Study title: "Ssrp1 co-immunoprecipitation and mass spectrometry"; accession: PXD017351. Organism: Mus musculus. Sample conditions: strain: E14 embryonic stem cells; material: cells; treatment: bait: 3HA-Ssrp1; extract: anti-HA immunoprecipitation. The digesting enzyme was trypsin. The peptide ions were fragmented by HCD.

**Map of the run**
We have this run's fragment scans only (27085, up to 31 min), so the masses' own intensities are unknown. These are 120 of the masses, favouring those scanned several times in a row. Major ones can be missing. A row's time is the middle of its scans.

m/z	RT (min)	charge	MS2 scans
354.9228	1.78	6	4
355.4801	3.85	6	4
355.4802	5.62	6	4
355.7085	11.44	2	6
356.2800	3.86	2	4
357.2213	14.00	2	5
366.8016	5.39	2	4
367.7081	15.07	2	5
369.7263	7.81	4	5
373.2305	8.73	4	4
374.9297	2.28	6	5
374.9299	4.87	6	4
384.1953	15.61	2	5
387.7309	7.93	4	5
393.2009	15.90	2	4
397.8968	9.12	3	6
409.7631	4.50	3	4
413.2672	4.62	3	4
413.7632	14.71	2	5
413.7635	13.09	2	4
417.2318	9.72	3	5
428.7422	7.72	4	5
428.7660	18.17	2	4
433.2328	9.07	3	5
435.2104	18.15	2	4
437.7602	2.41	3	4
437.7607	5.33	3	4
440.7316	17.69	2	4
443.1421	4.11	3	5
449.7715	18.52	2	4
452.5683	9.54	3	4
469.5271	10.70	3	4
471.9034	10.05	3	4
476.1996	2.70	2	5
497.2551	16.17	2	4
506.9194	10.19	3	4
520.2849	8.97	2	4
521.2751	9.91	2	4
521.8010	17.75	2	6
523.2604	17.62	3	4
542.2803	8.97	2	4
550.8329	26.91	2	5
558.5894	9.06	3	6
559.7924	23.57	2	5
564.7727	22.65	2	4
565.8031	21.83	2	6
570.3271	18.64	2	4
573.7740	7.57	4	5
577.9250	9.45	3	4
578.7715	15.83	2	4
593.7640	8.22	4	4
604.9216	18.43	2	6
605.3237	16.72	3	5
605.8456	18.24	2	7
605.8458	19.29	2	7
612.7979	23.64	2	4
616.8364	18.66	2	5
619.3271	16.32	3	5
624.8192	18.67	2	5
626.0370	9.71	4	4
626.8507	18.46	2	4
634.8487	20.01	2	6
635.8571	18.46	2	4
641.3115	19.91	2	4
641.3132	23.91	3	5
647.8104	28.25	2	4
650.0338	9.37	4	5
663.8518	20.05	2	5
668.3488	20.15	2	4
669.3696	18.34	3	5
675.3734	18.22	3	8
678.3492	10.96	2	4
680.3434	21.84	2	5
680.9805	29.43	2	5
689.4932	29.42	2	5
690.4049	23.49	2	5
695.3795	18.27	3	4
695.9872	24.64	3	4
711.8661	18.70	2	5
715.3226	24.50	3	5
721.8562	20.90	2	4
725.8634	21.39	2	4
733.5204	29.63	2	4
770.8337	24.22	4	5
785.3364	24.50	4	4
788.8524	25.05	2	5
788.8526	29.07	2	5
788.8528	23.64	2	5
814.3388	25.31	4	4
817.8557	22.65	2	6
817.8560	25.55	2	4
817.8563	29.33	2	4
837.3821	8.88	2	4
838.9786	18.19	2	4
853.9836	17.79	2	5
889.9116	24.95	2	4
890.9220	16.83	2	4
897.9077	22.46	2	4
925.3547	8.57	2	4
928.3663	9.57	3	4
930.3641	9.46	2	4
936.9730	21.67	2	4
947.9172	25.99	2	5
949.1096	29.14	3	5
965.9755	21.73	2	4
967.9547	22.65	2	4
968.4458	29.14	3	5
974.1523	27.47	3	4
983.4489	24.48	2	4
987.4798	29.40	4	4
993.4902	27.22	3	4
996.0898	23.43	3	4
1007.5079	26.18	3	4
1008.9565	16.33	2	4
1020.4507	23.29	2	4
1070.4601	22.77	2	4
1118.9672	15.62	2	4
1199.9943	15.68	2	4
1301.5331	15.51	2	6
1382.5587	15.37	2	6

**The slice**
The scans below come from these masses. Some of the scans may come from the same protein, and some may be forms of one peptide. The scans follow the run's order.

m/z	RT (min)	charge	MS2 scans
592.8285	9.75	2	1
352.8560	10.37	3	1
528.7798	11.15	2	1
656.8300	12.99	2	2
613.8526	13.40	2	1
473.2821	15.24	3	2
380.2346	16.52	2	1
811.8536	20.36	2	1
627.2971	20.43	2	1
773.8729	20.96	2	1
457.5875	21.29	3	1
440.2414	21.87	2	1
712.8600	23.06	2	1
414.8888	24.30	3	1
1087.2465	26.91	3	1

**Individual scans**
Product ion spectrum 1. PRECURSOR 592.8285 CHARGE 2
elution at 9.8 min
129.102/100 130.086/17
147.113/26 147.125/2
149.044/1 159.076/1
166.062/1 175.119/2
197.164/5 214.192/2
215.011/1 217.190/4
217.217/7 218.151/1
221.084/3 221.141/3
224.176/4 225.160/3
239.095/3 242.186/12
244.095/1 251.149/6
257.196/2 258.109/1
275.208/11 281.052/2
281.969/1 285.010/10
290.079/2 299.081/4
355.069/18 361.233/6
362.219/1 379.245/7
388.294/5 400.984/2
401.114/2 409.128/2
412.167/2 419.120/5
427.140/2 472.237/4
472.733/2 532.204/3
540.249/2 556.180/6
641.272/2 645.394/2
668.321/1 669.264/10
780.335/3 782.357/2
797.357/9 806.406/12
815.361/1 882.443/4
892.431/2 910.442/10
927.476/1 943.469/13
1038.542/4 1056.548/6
Top hit: KLHC[+58.0055]QELKK
Chance of being right: 90%
Peak identities:
* 147.11 = y1
* 275.21 = y2
* 388.29 = y3
* 645.39 = y5
* 806.41 = y6
* 943.47 = y7
* 472.24 = y7++
* 1056.55 = y8
* 242.19 = b2
* 379.25 = b3
* 668.32 = b5
* 797.36 = b6
* 910.44 = b7
* 1038.54 = b8
* 129.10 = y1-H2O
* 130.09 = y1-NH3
* 257.20 = y2-H2O
* 224.18 = b2-H2O
* 225.16 = b2-NH3
* 361.23 = b3-H2O
* 362.22 = b3-NH3
* 780.34 = b6-NH3
* 892.43 = b7-H2O
* 214.19 = a2
* 882.44 = a7
* 251.15 = int LH
* 258.11 = int QE
* 290.08 = int C[+58.0055]Q
* 299.08 = int HC[+58.0055]
* 401.11 = int C[+58.0055]QE-H2O
* 412.17 = int LHC[+58.0055]
* 419.12 = int C[+58.0055]QE
* 427.14 = int HC[+58.0055]Q
* 532.20 = int C[+58.0055]QEL
* 556.18 = int HC[+58.0055]QE

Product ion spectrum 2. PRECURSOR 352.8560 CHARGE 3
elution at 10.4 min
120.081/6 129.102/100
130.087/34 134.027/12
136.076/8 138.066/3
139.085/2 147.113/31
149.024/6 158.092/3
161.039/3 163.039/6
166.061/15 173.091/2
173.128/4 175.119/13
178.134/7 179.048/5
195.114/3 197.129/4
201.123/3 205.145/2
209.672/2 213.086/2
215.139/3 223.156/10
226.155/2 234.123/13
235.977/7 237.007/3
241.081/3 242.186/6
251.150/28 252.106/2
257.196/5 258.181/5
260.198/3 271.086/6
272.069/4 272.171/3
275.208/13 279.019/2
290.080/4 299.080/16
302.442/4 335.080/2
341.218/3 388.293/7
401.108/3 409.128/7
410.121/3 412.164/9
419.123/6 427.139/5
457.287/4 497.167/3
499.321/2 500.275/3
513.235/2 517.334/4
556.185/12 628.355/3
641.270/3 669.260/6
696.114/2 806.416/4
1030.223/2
Against scan 1, this peptide measures about 128.10 Da lighter. Shared peaks include scan 1's y1, y2 and y3. Moved by the same mass: that scan's b3 to 251.15 (b2 here), b6 to 669.26 (b5 here).
Top hit: LHC[+58.0055]QELKK
Chance of being right: 90%
Peak identities:
* 147.11 = y1
* 275.21 = y2
* 388.29 = y3
* 517.33 = y4
* 251.15 = b2
* 412.16 = b3
* 669.26 = b5
* 129.10 = y1-H2O
* 130.09 = y1-NH3
* 257.20 = y2-H2O
* 258.18 = y2-NH3
* 499.32 = y4-H2O
* 223.16 = a2
* 641.27 = a5
* 419.12 = int C[+58.0055]QE
* 427.14 = int HC[+58.0055]Q
* 556.19 = int HC[+58.0055]QE

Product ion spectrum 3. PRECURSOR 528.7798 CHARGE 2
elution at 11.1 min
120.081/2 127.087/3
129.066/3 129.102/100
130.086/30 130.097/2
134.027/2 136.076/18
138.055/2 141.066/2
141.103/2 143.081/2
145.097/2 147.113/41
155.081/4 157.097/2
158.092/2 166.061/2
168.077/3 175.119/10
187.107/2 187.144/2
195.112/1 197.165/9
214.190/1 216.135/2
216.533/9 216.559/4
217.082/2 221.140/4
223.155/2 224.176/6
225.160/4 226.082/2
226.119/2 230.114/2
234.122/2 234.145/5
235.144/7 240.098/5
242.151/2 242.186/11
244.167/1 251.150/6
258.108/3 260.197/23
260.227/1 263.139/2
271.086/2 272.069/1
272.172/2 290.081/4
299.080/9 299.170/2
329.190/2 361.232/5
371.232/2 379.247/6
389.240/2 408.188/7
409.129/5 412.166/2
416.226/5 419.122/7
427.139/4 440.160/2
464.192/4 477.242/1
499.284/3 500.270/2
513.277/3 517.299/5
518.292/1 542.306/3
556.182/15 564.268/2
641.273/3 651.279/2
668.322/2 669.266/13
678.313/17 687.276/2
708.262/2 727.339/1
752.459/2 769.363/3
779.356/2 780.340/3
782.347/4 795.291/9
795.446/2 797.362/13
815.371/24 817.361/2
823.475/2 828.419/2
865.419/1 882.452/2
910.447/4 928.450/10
Relative to scan 1, this peptide measures about 128.10 Da lighter. Recurring here: that scan's b2, b3, b5, b6, b7 and y1. Moved by the same mass, divided by the ion's charge: that scan's y3 to 260.20 (y2 here), y5 to 517.30 (y4 here), y6 to 678.31 (y5 here), y7 to 815.37 (y6 here), y7++ to 408.19 (y6++ here).
Top hit: KLHC[+58.0055]QELK
Chance of being right: 90%
Peak identities:
* 147.11 = y1
* 260.20 = y2
* 389.24 = y3
* 517.30 = y4
* 678.31 = y5
* 815.37 = y6
* 408.19 = y6++
* 928.45 = y7
* 242.19 = b2
* 379.25 = b3
* 668.32 = b5
* 797.36 = b6
* 910.45 = b7
* 129.10 = y1-H2O
* 130.09 = y1-NH3
* 371.23 = y3-H2O
* 499.28 = y4-H2O
* 500.27 = y4-NH3
* 224.18 = b2-H2O
* 225.16 = b2-NH3
* 361.23 = b3-H2O
* 779.36 = b6-H2O
* 780.34 = b6-NH3
* 214.19 = a2
* 769.36 = a6
* 882.45 = a7
* 412.17 = int LHC[+58.0055]
* 419.12 = int C[+58.0055]QE
* 427.14 = int HC[+58.0055]Q
* 556.18 = int HC[+58.0055]QE

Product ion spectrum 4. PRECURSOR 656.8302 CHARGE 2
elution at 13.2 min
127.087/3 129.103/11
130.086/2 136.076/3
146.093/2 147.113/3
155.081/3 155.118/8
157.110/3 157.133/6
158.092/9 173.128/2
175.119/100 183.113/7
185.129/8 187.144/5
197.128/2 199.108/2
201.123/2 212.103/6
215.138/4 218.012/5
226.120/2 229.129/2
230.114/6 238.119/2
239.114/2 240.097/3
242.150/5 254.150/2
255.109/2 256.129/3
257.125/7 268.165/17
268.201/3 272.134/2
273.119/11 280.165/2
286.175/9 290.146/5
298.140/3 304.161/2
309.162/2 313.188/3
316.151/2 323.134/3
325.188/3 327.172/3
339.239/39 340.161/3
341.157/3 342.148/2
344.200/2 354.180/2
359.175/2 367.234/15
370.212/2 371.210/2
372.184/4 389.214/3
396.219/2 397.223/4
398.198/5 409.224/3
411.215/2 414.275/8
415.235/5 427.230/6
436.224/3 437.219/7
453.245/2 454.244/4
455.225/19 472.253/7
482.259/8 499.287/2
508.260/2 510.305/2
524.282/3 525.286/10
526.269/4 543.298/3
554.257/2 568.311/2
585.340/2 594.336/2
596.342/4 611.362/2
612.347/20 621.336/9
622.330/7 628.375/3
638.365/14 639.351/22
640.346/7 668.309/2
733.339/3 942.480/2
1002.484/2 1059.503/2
Top hit: VGPGPTASAAAEER
Chance of being right: 55%
Peak identities:
* 175.12 = y1
* 304.16 = y2
* 733.34 = y7
* 1002.48 = y10
* 1059.50 = y11
* 254.15 = b3
* 157.11 = y1-H2O
* 158.09 = y1-NH3
* 129.10 = a2
* 212.10 = int GPG
* 230.11 = int ASA
* 238.12 = int GPT-H2O
* 256.13 = int GPT

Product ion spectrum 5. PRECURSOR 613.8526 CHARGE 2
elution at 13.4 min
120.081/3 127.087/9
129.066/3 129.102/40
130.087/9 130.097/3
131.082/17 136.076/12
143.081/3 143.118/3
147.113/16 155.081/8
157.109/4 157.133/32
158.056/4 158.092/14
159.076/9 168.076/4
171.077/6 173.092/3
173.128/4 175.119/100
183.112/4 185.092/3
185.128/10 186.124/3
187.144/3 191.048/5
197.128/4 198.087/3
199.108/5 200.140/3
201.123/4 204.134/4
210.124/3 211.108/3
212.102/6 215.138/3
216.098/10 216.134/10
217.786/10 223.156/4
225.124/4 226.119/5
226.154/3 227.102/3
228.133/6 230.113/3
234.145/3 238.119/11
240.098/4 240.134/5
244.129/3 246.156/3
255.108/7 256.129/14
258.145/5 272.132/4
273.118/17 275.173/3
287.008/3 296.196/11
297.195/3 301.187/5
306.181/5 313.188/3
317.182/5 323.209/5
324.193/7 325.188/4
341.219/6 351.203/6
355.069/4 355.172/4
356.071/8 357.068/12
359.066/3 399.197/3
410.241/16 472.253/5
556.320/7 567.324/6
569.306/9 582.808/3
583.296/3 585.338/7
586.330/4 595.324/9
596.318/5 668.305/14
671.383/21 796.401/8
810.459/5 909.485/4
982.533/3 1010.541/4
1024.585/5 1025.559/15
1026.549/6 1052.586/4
Top hit: AISQRPNLTAR
Chance of being right: 90%
Peak identities:
* 175.12 = y1
* 246.16 = y2
* 671.38 = y6
* 185.13 = b2
* 556.32 = b5
* 1052.59 = b10
* 157.11 = y1-H2O
* 158.09 = y1-NH3
* 810.46 = y7-NH3
* 157.13 = a2
* 1024.59 = a10
* 325.19 = int PNL

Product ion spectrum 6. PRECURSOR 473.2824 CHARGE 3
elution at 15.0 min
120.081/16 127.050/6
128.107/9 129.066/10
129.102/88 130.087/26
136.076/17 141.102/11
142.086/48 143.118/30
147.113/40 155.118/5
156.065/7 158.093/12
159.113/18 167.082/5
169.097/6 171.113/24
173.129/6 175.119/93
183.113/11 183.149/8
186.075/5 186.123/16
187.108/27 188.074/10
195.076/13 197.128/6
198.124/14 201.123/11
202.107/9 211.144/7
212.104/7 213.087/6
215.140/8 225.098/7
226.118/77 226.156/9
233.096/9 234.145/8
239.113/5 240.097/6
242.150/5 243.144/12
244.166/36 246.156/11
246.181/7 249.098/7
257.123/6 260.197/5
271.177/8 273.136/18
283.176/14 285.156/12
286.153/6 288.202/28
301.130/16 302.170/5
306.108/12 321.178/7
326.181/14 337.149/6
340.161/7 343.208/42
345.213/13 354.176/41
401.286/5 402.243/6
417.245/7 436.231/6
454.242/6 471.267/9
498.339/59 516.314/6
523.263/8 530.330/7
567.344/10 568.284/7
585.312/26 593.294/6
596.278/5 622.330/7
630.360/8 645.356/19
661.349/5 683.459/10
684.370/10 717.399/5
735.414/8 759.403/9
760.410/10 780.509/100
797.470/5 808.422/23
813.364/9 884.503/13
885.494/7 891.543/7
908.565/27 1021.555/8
Top hit: LGNPQQPGKPLIR
Chance of being right: 99%
Peak identities:
* 175.12 = y1
* 288.20 = y2
* 401.29 = y3
* 498.34 = y4
* 683.46 = y6
* 780.51 = y7
* 908.57 = y8
* 567.34 = y10++
* 171.11 = b2
* 285.16 = b3
* 158.09 = y1-NH3
* 271.18 = y2-NH3
* 891.54 = y8-NH3
* 143.12 = a2
* 283.18 = int PGK
* 340.16 = int NPQ
* 354.18 = int PQQ

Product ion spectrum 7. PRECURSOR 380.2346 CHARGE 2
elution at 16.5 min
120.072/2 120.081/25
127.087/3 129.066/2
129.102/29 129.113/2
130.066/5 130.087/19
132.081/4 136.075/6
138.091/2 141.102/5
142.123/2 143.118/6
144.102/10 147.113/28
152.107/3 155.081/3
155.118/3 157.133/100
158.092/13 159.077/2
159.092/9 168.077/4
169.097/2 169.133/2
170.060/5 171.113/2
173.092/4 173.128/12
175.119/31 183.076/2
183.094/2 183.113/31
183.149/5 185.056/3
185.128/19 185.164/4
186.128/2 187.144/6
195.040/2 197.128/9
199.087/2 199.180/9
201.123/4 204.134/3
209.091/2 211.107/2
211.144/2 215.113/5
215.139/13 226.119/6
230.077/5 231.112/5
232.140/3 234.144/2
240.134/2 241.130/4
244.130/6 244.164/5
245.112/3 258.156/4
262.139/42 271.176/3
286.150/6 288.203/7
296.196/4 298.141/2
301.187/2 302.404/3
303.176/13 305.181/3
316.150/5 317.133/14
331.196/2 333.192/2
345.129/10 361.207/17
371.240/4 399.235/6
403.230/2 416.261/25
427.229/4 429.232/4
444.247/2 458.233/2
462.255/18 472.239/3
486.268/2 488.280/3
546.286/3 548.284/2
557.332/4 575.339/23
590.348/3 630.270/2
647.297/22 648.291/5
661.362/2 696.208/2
Top hit: AILTVDK
Chance of being right: 75%
Peak identities:
* 147.11 = y1
* 262.14 = y2
* 361.21 = y3
* 462.26 = y4
* 575.34 = y5
* 185.13 = b2
* 129.10 = y1-H2O
* 130.09 = y1-NH3
* 244.13 = y2-H2O
* 245.11 = y2-NH3
* 444.25 = y4-H2O
* 557.33 = y5-H2O
* 157.13 = a2
* 298.14 = int TVD-H2O
* 316.15 = int TVD
* 429.23 = int LTVD

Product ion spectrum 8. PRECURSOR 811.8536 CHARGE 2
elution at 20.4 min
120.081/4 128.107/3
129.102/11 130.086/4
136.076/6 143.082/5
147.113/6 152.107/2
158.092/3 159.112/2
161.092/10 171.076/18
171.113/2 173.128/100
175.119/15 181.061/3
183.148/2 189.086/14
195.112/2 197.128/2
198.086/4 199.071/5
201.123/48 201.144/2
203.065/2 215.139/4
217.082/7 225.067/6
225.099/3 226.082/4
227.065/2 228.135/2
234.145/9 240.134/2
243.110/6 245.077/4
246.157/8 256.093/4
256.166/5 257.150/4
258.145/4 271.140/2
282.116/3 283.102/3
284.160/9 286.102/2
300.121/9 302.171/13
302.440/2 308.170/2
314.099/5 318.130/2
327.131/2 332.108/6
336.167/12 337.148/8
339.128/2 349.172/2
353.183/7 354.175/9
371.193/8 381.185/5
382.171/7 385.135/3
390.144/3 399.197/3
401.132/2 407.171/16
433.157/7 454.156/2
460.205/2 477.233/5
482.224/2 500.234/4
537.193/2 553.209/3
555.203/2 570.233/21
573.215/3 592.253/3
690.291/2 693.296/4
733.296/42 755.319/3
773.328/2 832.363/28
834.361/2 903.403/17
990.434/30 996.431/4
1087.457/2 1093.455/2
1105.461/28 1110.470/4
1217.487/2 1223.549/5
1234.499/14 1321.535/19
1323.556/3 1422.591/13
Top hit: SLTSEDSAVYYC[+58.0055]AR
Chance of being right: 90%
Peak identities:
* 175.12 = y1
* 246.16 = y2
* 407.17 = y3
* 570.23 = y4
* 733.30 = y5
* 832.36 = y6
* 903.40 = y7
* 990.43 = y8
* 1105.46 = y9
* 1234.50 = y10
* 1321.54 = y11
* 1422.59 = y12
* 201.12 = b2
* 302.17 = b3
* 158.09 = y1-NH3
* 390.14 = y3-NH3
* 553.21 = y4-NH3
* 1087.46 = y9-H2O
* 1217.49 = y10-NH3
* 284.16 = b3-H2O
* 371.19 = b4-H2O
* 500.23 = b5-H2O
* 773.33 = b8-H2O
* 173.13 = a2
* 161.09 = int TS-CO
* 171.08 = int TS-H2O
* 171.11 = int AV
* 189.09 = int TS
* 197.13 = int LT-H2O
* 199.07 = int SE-H2O
* 203.07 = int DS
* 215.14 = int LT
* 217.08 = int SE
* 227.07 = int ED-H2O
* 240.13 = int SAV-H2O
* 245.08 = int ED
* 258.15 = int SAV
* 300.12 = int TSE-H2O
* 314.10 = int SED-H2O
* 318.13 = int TSE
* 327.13 = int YY
* 332.11 = int SED
* 433.16 = int TSED
* 136.08 = Y immonium

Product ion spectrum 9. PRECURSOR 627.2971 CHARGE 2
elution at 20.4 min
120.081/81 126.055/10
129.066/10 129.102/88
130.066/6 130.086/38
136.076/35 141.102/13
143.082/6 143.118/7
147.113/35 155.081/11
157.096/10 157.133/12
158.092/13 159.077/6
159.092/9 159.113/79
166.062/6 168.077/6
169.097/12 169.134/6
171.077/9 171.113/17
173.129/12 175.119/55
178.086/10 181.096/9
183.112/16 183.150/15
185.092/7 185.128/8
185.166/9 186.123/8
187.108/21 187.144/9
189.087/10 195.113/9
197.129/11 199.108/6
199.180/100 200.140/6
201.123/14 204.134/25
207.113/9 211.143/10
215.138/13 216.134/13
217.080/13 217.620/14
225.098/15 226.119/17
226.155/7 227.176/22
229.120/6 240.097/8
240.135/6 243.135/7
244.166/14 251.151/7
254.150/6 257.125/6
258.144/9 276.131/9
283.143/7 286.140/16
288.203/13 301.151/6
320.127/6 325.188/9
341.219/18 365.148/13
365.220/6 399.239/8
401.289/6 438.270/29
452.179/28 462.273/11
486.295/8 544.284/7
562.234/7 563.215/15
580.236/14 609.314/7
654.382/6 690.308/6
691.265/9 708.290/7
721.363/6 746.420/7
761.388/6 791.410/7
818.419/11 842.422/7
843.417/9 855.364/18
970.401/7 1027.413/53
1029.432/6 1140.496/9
Top hit: LLGDFQQSC[+58.0055]GK
Chance of being right: 90%
Peak identities:
* 147.11 = y1
* 204.13 = y2
* 365.15 = y3
* 452.18 = y4
* 580.24 = y5
* 708.29 = y6
* 855.36 = y7
* 970.40 = y8
* 1027.41 = y9
* 1140.50 = y10
* 227.18 = b2
* 129.10 = y1-H2O
* 130.09 = y1-NH3
* 186.12 = y2-H2O
* 187.11 = y2-NH3
* 562.23 = y5-H2O
* 563.22 = y5-NH3
* 691.27 = y6-NH3
* 199.18 = a2
* 286.14 = int LGD
* 120.08 = F immonium

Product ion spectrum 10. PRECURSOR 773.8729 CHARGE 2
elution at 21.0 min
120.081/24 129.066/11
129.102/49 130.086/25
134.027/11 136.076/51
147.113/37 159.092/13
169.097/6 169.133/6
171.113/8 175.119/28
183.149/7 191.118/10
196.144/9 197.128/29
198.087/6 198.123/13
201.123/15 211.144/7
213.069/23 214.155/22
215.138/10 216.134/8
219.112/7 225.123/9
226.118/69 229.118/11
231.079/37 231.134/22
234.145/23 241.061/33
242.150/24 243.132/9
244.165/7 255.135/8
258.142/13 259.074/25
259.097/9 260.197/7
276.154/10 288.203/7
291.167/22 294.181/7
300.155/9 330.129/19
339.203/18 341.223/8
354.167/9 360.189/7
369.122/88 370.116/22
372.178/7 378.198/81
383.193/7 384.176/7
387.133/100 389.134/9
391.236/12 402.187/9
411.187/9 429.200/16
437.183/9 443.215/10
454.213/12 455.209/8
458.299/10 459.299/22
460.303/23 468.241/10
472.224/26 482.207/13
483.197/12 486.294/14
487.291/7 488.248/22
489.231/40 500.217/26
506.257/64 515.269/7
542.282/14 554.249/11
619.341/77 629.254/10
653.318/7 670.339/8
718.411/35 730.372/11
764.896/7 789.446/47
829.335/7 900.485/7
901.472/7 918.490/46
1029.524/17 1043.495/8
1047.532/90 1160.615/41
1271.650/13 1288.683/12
Top hit: C[+58.0055]PQIEEAVIQSGSK
Chance of being right: 90%
Peak identities:
* 147.11 = y1
* 234.15 = y2
* 291.17 = y3
* 378.20 = y4
* 506.26 = y5
* 619.34 = y6
* 718.41 = y7
* 789.45 = y8
* 918.49 = y9
* 1047.53 = y10
* 1160.62 = y11
* 1288.68 = y12
* 259.07 = b2
* 387.13 = b3
* 500.22 = b4
* 629.25 = b5
* 829.34 = b7
* 129.10 = y1-H2O
* 130.09 = y1-NH3
* 216.13 = y2-H2O
* 360.19 = y4-H2O
* 488.25 = y5-H2O
* 489.23 = y5-NH3
* 900.49 = y9-H2O
* 1029.52 = y10-H2O
* 515.27 = y10-H2O++
* 1271.65 = y12-NH3
* 241.06 = b2-H2O
* 369.12 = b3-H2O
* 482.21 = b4-H2O
* 134.03 = a1
* 231.08 = a2
* 472.22 = a4
* 171.11 = int AV
* 198.12 = int PQ-CO
* 214.16 = int QI-CO
* 215.14 = int IE-CO
* 225.12 = int IE-H2O
* 226.12 = int PQ
* 242.15 = int QI
* 243.13 = int IE
* 300.16 = int EAV
* 330.13 = int EEA
* 339.20 = int PQI
* 354.17 = int IEE-H2O
* 372.18 = int IEE
* 429.20 = int EEAV
* 443.22 = int IEEA
* 468.24 = int PQIE

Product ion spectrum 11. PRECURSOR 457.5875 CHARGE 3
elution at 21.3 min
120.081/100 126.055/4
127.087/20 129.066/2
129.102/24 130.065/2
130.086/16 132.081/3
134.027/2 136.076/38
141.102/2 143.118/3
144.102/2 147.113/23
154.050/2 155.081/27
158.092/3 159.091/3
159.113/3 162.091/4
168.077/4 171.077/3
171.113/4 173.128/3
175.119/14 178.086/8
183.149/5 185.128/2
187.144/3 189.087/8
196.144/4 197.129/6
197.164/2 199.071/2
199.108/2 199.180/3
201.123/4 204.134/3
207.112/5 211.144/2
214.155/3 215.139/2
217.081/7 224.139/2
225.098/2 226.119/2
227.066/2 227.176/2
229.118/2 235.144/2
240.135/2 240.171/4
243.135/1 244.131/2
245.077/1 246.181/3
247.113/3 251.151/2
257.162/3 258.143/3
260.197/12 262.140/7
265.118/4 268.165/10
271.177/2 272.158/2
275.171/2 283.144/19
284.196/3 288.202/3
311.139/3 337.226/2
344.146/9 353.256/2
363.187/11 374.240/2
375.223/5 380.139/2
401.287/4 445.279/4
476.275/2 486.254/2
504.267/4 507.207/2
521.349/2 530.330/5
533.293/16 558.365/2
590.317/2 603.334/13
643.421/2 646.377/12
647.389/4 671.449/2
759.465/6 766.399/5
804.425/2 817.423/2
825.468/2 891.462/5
Top hit: KTLHSC[+58.0055]LELLR
Chance of being right: 90%
Peak identities:
* 175.12 = y1
* 288.20 = y2
* 401.29 = y3
* 530.33 = y4
* 643.42 = y5
* 804.43 = y6
* 891.46 = y7
* 158.09 = y1-NH3
* 271.18 = y2-NH3

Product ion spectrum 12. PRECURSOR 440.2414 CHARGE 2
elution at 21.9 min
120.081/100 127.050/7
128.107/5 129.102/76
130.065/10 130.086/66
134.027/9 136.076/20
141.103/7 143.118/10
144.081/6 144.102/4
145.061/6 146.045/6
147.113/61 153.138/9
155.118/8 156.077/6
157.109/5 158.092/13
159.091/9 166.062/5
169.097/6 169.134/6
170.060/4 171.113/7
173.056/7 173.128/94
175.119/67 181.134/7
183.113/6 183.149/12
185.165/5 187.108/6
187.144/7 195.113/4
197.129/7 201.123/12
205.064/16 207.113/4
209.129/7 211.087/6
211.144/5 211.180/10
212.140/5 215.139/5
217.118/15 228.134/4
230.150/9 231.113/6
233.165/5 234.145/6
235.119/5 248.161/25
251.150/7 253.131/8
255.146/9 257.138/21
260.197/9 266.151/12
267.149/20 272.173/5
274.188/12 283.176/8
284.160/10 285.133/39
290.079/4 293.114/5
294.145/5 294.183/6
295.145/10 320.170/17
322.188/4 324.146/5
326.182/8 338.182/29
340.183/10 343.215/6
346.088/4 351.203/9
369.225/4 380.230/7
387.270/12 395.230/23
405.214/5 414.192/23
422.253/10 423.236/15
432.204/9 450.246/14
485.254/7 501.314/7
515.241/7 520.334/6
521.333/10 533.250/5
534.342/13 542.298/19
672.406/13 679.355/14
Top hit: SLHFFTK
Chance of being right: 95%
Peak identities:
* 147.11 = y1
* 248.16 = y2
* 395.23 = y3
* 542.30 = y4
* 679.36 = y5
* 340.18 = y5++
* 201.12 = b2
* 338.18 = b3
* 485.25 = b4
* 129.10 = y1-H2O
* 130.09 = y1-NH3
* 230.15 = y2-H2O
* 183.11 = b2-H2O
* 320.17 = b3-H2O
* 173.13 = a2
* 432.20 = int HFF
* 533.25 = int HFFT
* 120.08 = F immonium

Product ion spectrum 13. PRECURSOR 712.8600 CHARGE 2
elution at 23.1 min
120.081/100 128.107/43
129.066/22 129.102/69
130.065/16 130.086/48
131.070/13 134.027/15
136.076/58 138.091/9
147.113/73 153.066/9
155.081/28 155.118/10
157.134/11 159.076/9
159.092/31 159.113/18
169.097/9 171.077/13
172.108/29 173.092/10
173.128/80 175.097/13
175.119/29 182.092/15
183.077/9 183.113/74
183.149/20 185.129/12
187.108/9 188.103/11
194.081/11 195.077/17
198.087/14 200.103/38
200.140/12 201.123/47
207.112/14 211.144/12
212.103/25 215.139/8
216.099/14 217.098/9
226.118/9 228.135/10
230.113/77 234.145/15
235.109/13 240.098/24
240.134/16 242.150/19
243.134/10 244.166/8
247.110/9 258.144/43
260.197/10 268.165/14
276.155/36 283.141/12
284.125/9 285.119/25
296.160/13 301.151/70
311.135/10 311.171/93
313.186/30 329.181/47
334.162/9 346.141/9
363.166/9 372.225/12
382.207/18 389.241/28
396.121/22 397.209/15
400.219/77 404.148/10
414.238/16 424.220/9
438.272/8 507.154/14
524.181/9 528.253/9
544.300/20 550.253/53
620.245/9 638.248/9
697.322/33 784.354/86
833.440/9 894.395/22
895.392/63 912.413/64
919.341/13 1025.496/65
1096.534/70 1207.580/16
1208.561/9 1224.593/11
Top hit: VTQAIQSFC[+58.0055]LEK
Chance of being right: 90%
Peak identities:
* 147.11 = y1
* 276.16 = y2
* 389.24 = y3
* 550.25 = y4
* 697.32 = y5
* 784.35 = y6
* 912.41 = y7
* 1025.50 = y8
* 1096.53 = y9
* 1224.59 = y10
* 201.12 = b2
* 329.18 = b3
* 400.22 = b4
* 129.10 = y1-H2O
* 130.09 = y1-NH3
* 258.14 = y2-H2O
* 894.40 = y7-H2O
* 895.39 = y7-NH3
* 183.11 = b2-H2O
* 311.17 = b3-H2O
* 382.21 = b4-H2O
* 173.13 = a2
* 372.23 = a4
* 157.13 = int AI-CO
* 172.11 = int QA-CO
* 185.13 = int AI
* 188.10 = int QS-CO
* 198.09 = int QS-H2O
* 200.10 = int QA
* 207.11 = int SF-CO
* 212.10 = int TQ-H2O
* 215.14 = int LE-CO
* 216.10 = int QS
* 217.10 = int SF-H2O
* 230.11 = int TQ
* 235.11 = int SF
* 242.15 = int IQ
* 243.13 = int LE
* 283.14 = int TQA-H2O
* 301.15 = int TQA
* 313.19 = int QAI
* 363.17 = int QSF
* 396.12 = int SFC[+58.0055]
* 404.15 = int C[+58.0055]LE
* 414.24 = int TQAI
* 524.18 = int QSFC[+58.0055]
* 120.08 = F immonium

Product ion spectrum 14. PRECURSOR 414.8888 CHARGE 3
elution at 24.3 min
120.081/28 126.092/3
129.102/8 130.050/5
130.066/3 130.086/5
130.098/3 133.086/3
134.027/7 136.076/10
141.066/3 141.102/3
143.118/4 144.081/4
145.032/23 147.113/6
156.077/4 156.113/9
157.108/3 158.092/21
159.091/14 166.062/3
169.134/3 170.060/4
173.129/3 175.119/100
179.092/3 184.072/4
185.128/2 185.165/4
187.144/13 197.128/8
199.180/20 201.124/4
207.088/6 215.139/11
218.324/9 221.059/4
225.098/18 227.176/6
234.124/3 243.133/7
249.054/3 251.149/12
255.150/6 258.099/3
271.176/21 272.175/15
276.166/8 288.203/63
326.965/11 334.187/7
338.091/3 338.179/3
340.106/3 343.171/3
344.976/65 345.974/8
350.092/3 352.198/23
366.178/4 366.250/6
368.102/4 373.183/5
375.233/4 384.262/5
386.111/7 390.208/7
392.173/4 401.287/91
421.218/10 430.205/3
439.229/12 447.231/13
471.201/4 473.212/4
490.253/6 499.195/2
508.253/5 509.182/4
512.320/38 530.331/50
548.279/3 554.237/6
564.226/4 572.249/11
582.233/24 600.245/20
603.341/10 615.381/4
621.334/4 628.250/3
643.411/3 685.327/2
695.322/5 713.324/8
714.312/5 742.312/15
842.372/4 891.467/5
Relative to scan 11, this peptide measures about 128.10 Da lighter. The peaks in common include scan 11's y1, y2, y3, y4, y5 and y7.
Top hit: TLHSC[+58.0055]LELLR
Chance of being right: 90%
Peak identities:
* 175.12 = y1
* 288.20 = y2
* 401.29 = y3
* 530.33 = y4
* 643.41 = y5
* 891.47 = y7
* 215.14 = b2
* 352.20 = b3
* 439.23 = b4
* 600.25 = b5
* 713.32 = b6
* 842.37 = b7
* 157.11 = y1-H2O
* 158.09 = y1-NH3
* 271.18 = y2-NH3
* 384.26 = y3-NH3
* 512.32 = y4-H2O
* 197.13 = b2-H2O
* 334.19 = b3-H2O
* 421.22 = b4-H2O
* 582.23 = b5-H2O
* 695.32 = b6-H2O
* 187.14 = a2
* 572.25 = a5
* 199.18 = int LL-CO
* 207.09 = int HS-H2O
* 221.06 = int SC[+58.0055]-CO
* 225.10 = int HS
* 227.18 = int LL
* 243.13 = int LE
* 249.05 = int SC[+58.0055]
* 251.15 = int LH
* 368.10 = int HSC[+58.0055]-H2O
* 386.11 = int HSC[+58.0055]
* 499.20 = int LHSC[+58.0055]

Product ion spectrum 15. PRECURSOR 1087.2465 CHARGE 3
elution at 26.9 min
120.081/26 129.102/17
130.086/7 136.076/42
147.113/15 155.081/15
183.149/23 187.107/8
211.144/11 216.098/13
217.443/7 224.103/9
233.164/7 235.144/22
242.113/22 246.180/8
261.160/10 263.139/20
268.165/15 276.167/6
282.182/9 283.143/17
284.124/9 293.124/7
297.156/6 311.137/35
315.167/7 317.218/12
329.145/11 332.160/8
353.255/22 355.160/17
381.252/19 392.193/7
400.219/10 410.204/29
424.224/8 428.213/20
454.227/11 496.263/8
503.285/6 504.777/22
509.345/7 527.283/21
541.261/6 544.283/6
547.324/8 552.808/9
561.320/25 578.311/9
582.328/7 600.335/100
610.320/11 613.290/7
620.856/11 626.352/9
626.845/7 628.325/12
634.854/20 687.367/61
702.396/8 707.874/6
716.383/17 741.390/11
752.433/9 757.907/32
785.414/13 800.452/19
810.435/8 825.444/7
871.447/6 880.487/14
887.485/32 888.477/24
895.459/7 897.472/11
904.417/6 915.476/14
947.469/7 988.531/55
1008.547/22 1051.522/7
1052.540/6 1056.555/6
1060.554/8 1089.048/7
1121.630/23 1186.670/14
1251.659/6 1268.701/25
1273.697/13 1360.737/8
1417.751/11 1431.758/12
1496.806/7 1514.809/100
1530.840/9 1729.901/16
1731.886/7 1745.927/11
Top hit: IGPIKNEQQLFYVSQPGSSVVTSLSPGEAVK
Chance of being right: 99%
Peak identities:
* 147.11 = y1
* 246.18 = y2
* 317.22 = y3
* 503.29 = y5
* 600.34 = y6
* 687.37 = y7
* 800.45 = y8
* 887.49 = y9
* 988.53 = y10
* 1186.67 = y12
* 1273.70 = y13
* 1360.74 = y14
* 1417.75 = y15
* 1514.81 = y16
* 757.91 = y16++
* 1729.90 = y18
* 268.17 = b3
* 381.25 = b4
* 509.35 = b5
* 752.43 = b7
* 880.49 = b8
* 1008.55 = b9
* 504.78 = b9++
* 1121.63 = b10
* 561.32 = b10++
* 1268.70 = b11
* 634.85 = b11++
* 1431.76 = b12
* 716.38 = b12++
* 1530.84 = b13
* 1745.93 = b15
* 129.10 = y1-H2O
* 130.09 = y1-NH3
* 582.33 = y6-H2O
* 496.26 = b9-NH3++
* 552.81 = b10-NH3++
* 707.87 = b12-NH3++
* 353.26 = a4
* 155.08 = int GP
* 183.15 = int PI-CO
* 187.11 = int VS
* 211.14 = int PI
* 216.10 = int SQ
* 224.10 = int PGS-H2O
* 233.16 = int LF-CO
* 235.14 = int YV-CO
* 242.11 = int PGS
* 261.16 = int LF
* 263.14 = int YV
* 283.14 = int FY-CO
* 284.12 = int PGE
* 297.16 = int VSQ-H2O
* 311.14 = int FY
* 315.17 = int VSQ
* 329.15 = int PGSS
* 355.16 = int PGEA
* 424.22 = int LFY
* 428.21 = int PGSSV
* 454.23 = int PGEAV
* 527.28 = int PGSSVV
* 120.08 = F immonium
* 136.08 = Y immonium

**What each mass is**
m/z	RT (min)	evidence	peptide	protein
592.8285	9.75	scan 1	KLHC[+58.0055]QELKK	Gnl3
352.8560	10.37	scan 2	LHC[+58.0055]QELKK	Gnl3
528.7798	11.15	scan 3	KLHC[+58.0055]QELK	Gnl3
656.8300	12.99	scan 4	VGPGPTASAAAEER (uncertain)	Ckap2l, if the peptide is right
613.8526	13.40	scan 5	AISQRPNLTAR	Ckap2l
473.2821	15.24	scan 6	LGNPQQPGKPLIR	Mre11
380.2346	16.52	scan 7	AILTVDK (uncertain)	a variant or close relative of Igh, if the peptide is right
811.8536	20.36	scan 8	SLTSEDSAVYYC[+58.0055]AR	Igh (or a close relative)
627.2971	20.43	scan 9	LLGDFQQSC[+58.0055]GK	Gnl3
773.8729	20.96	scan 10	C[+58.0055]PQIEEAVIQSGSK	Gnl3
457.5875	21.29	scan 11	KTLHSC[+58.0055]LELLR	Mre11
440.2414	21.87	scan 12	SLHFFTK	Gnl3
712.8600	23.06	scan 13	VTQAIQSFC[+58.0055]LEK	Mre11
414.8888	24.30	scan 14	TLHSC[+58.0055]LELLR	Mre11
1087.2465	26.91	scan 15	IGPIKNEQQLFYVSQPGSSVVTSLSPGEAVK	Mre11

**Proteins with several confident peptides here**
- Scans 1, 2, 3, 9, 10 and 12: 6 peptides of Guanine nucleotide-binding protein-like 3 (Gnl3, Q8CI11). These scans cover residues 126-134, 156-169, 238-248 and 356-362 of its 538 residues.
- Scans 6, 11, 13, 14 and 15: 5 peptides of Double-strand break repair protein MRE11 (Mre11, Q61216). These scans cover residues 70-80, 251-281, 328-339 and 352-364 of its 706 residues.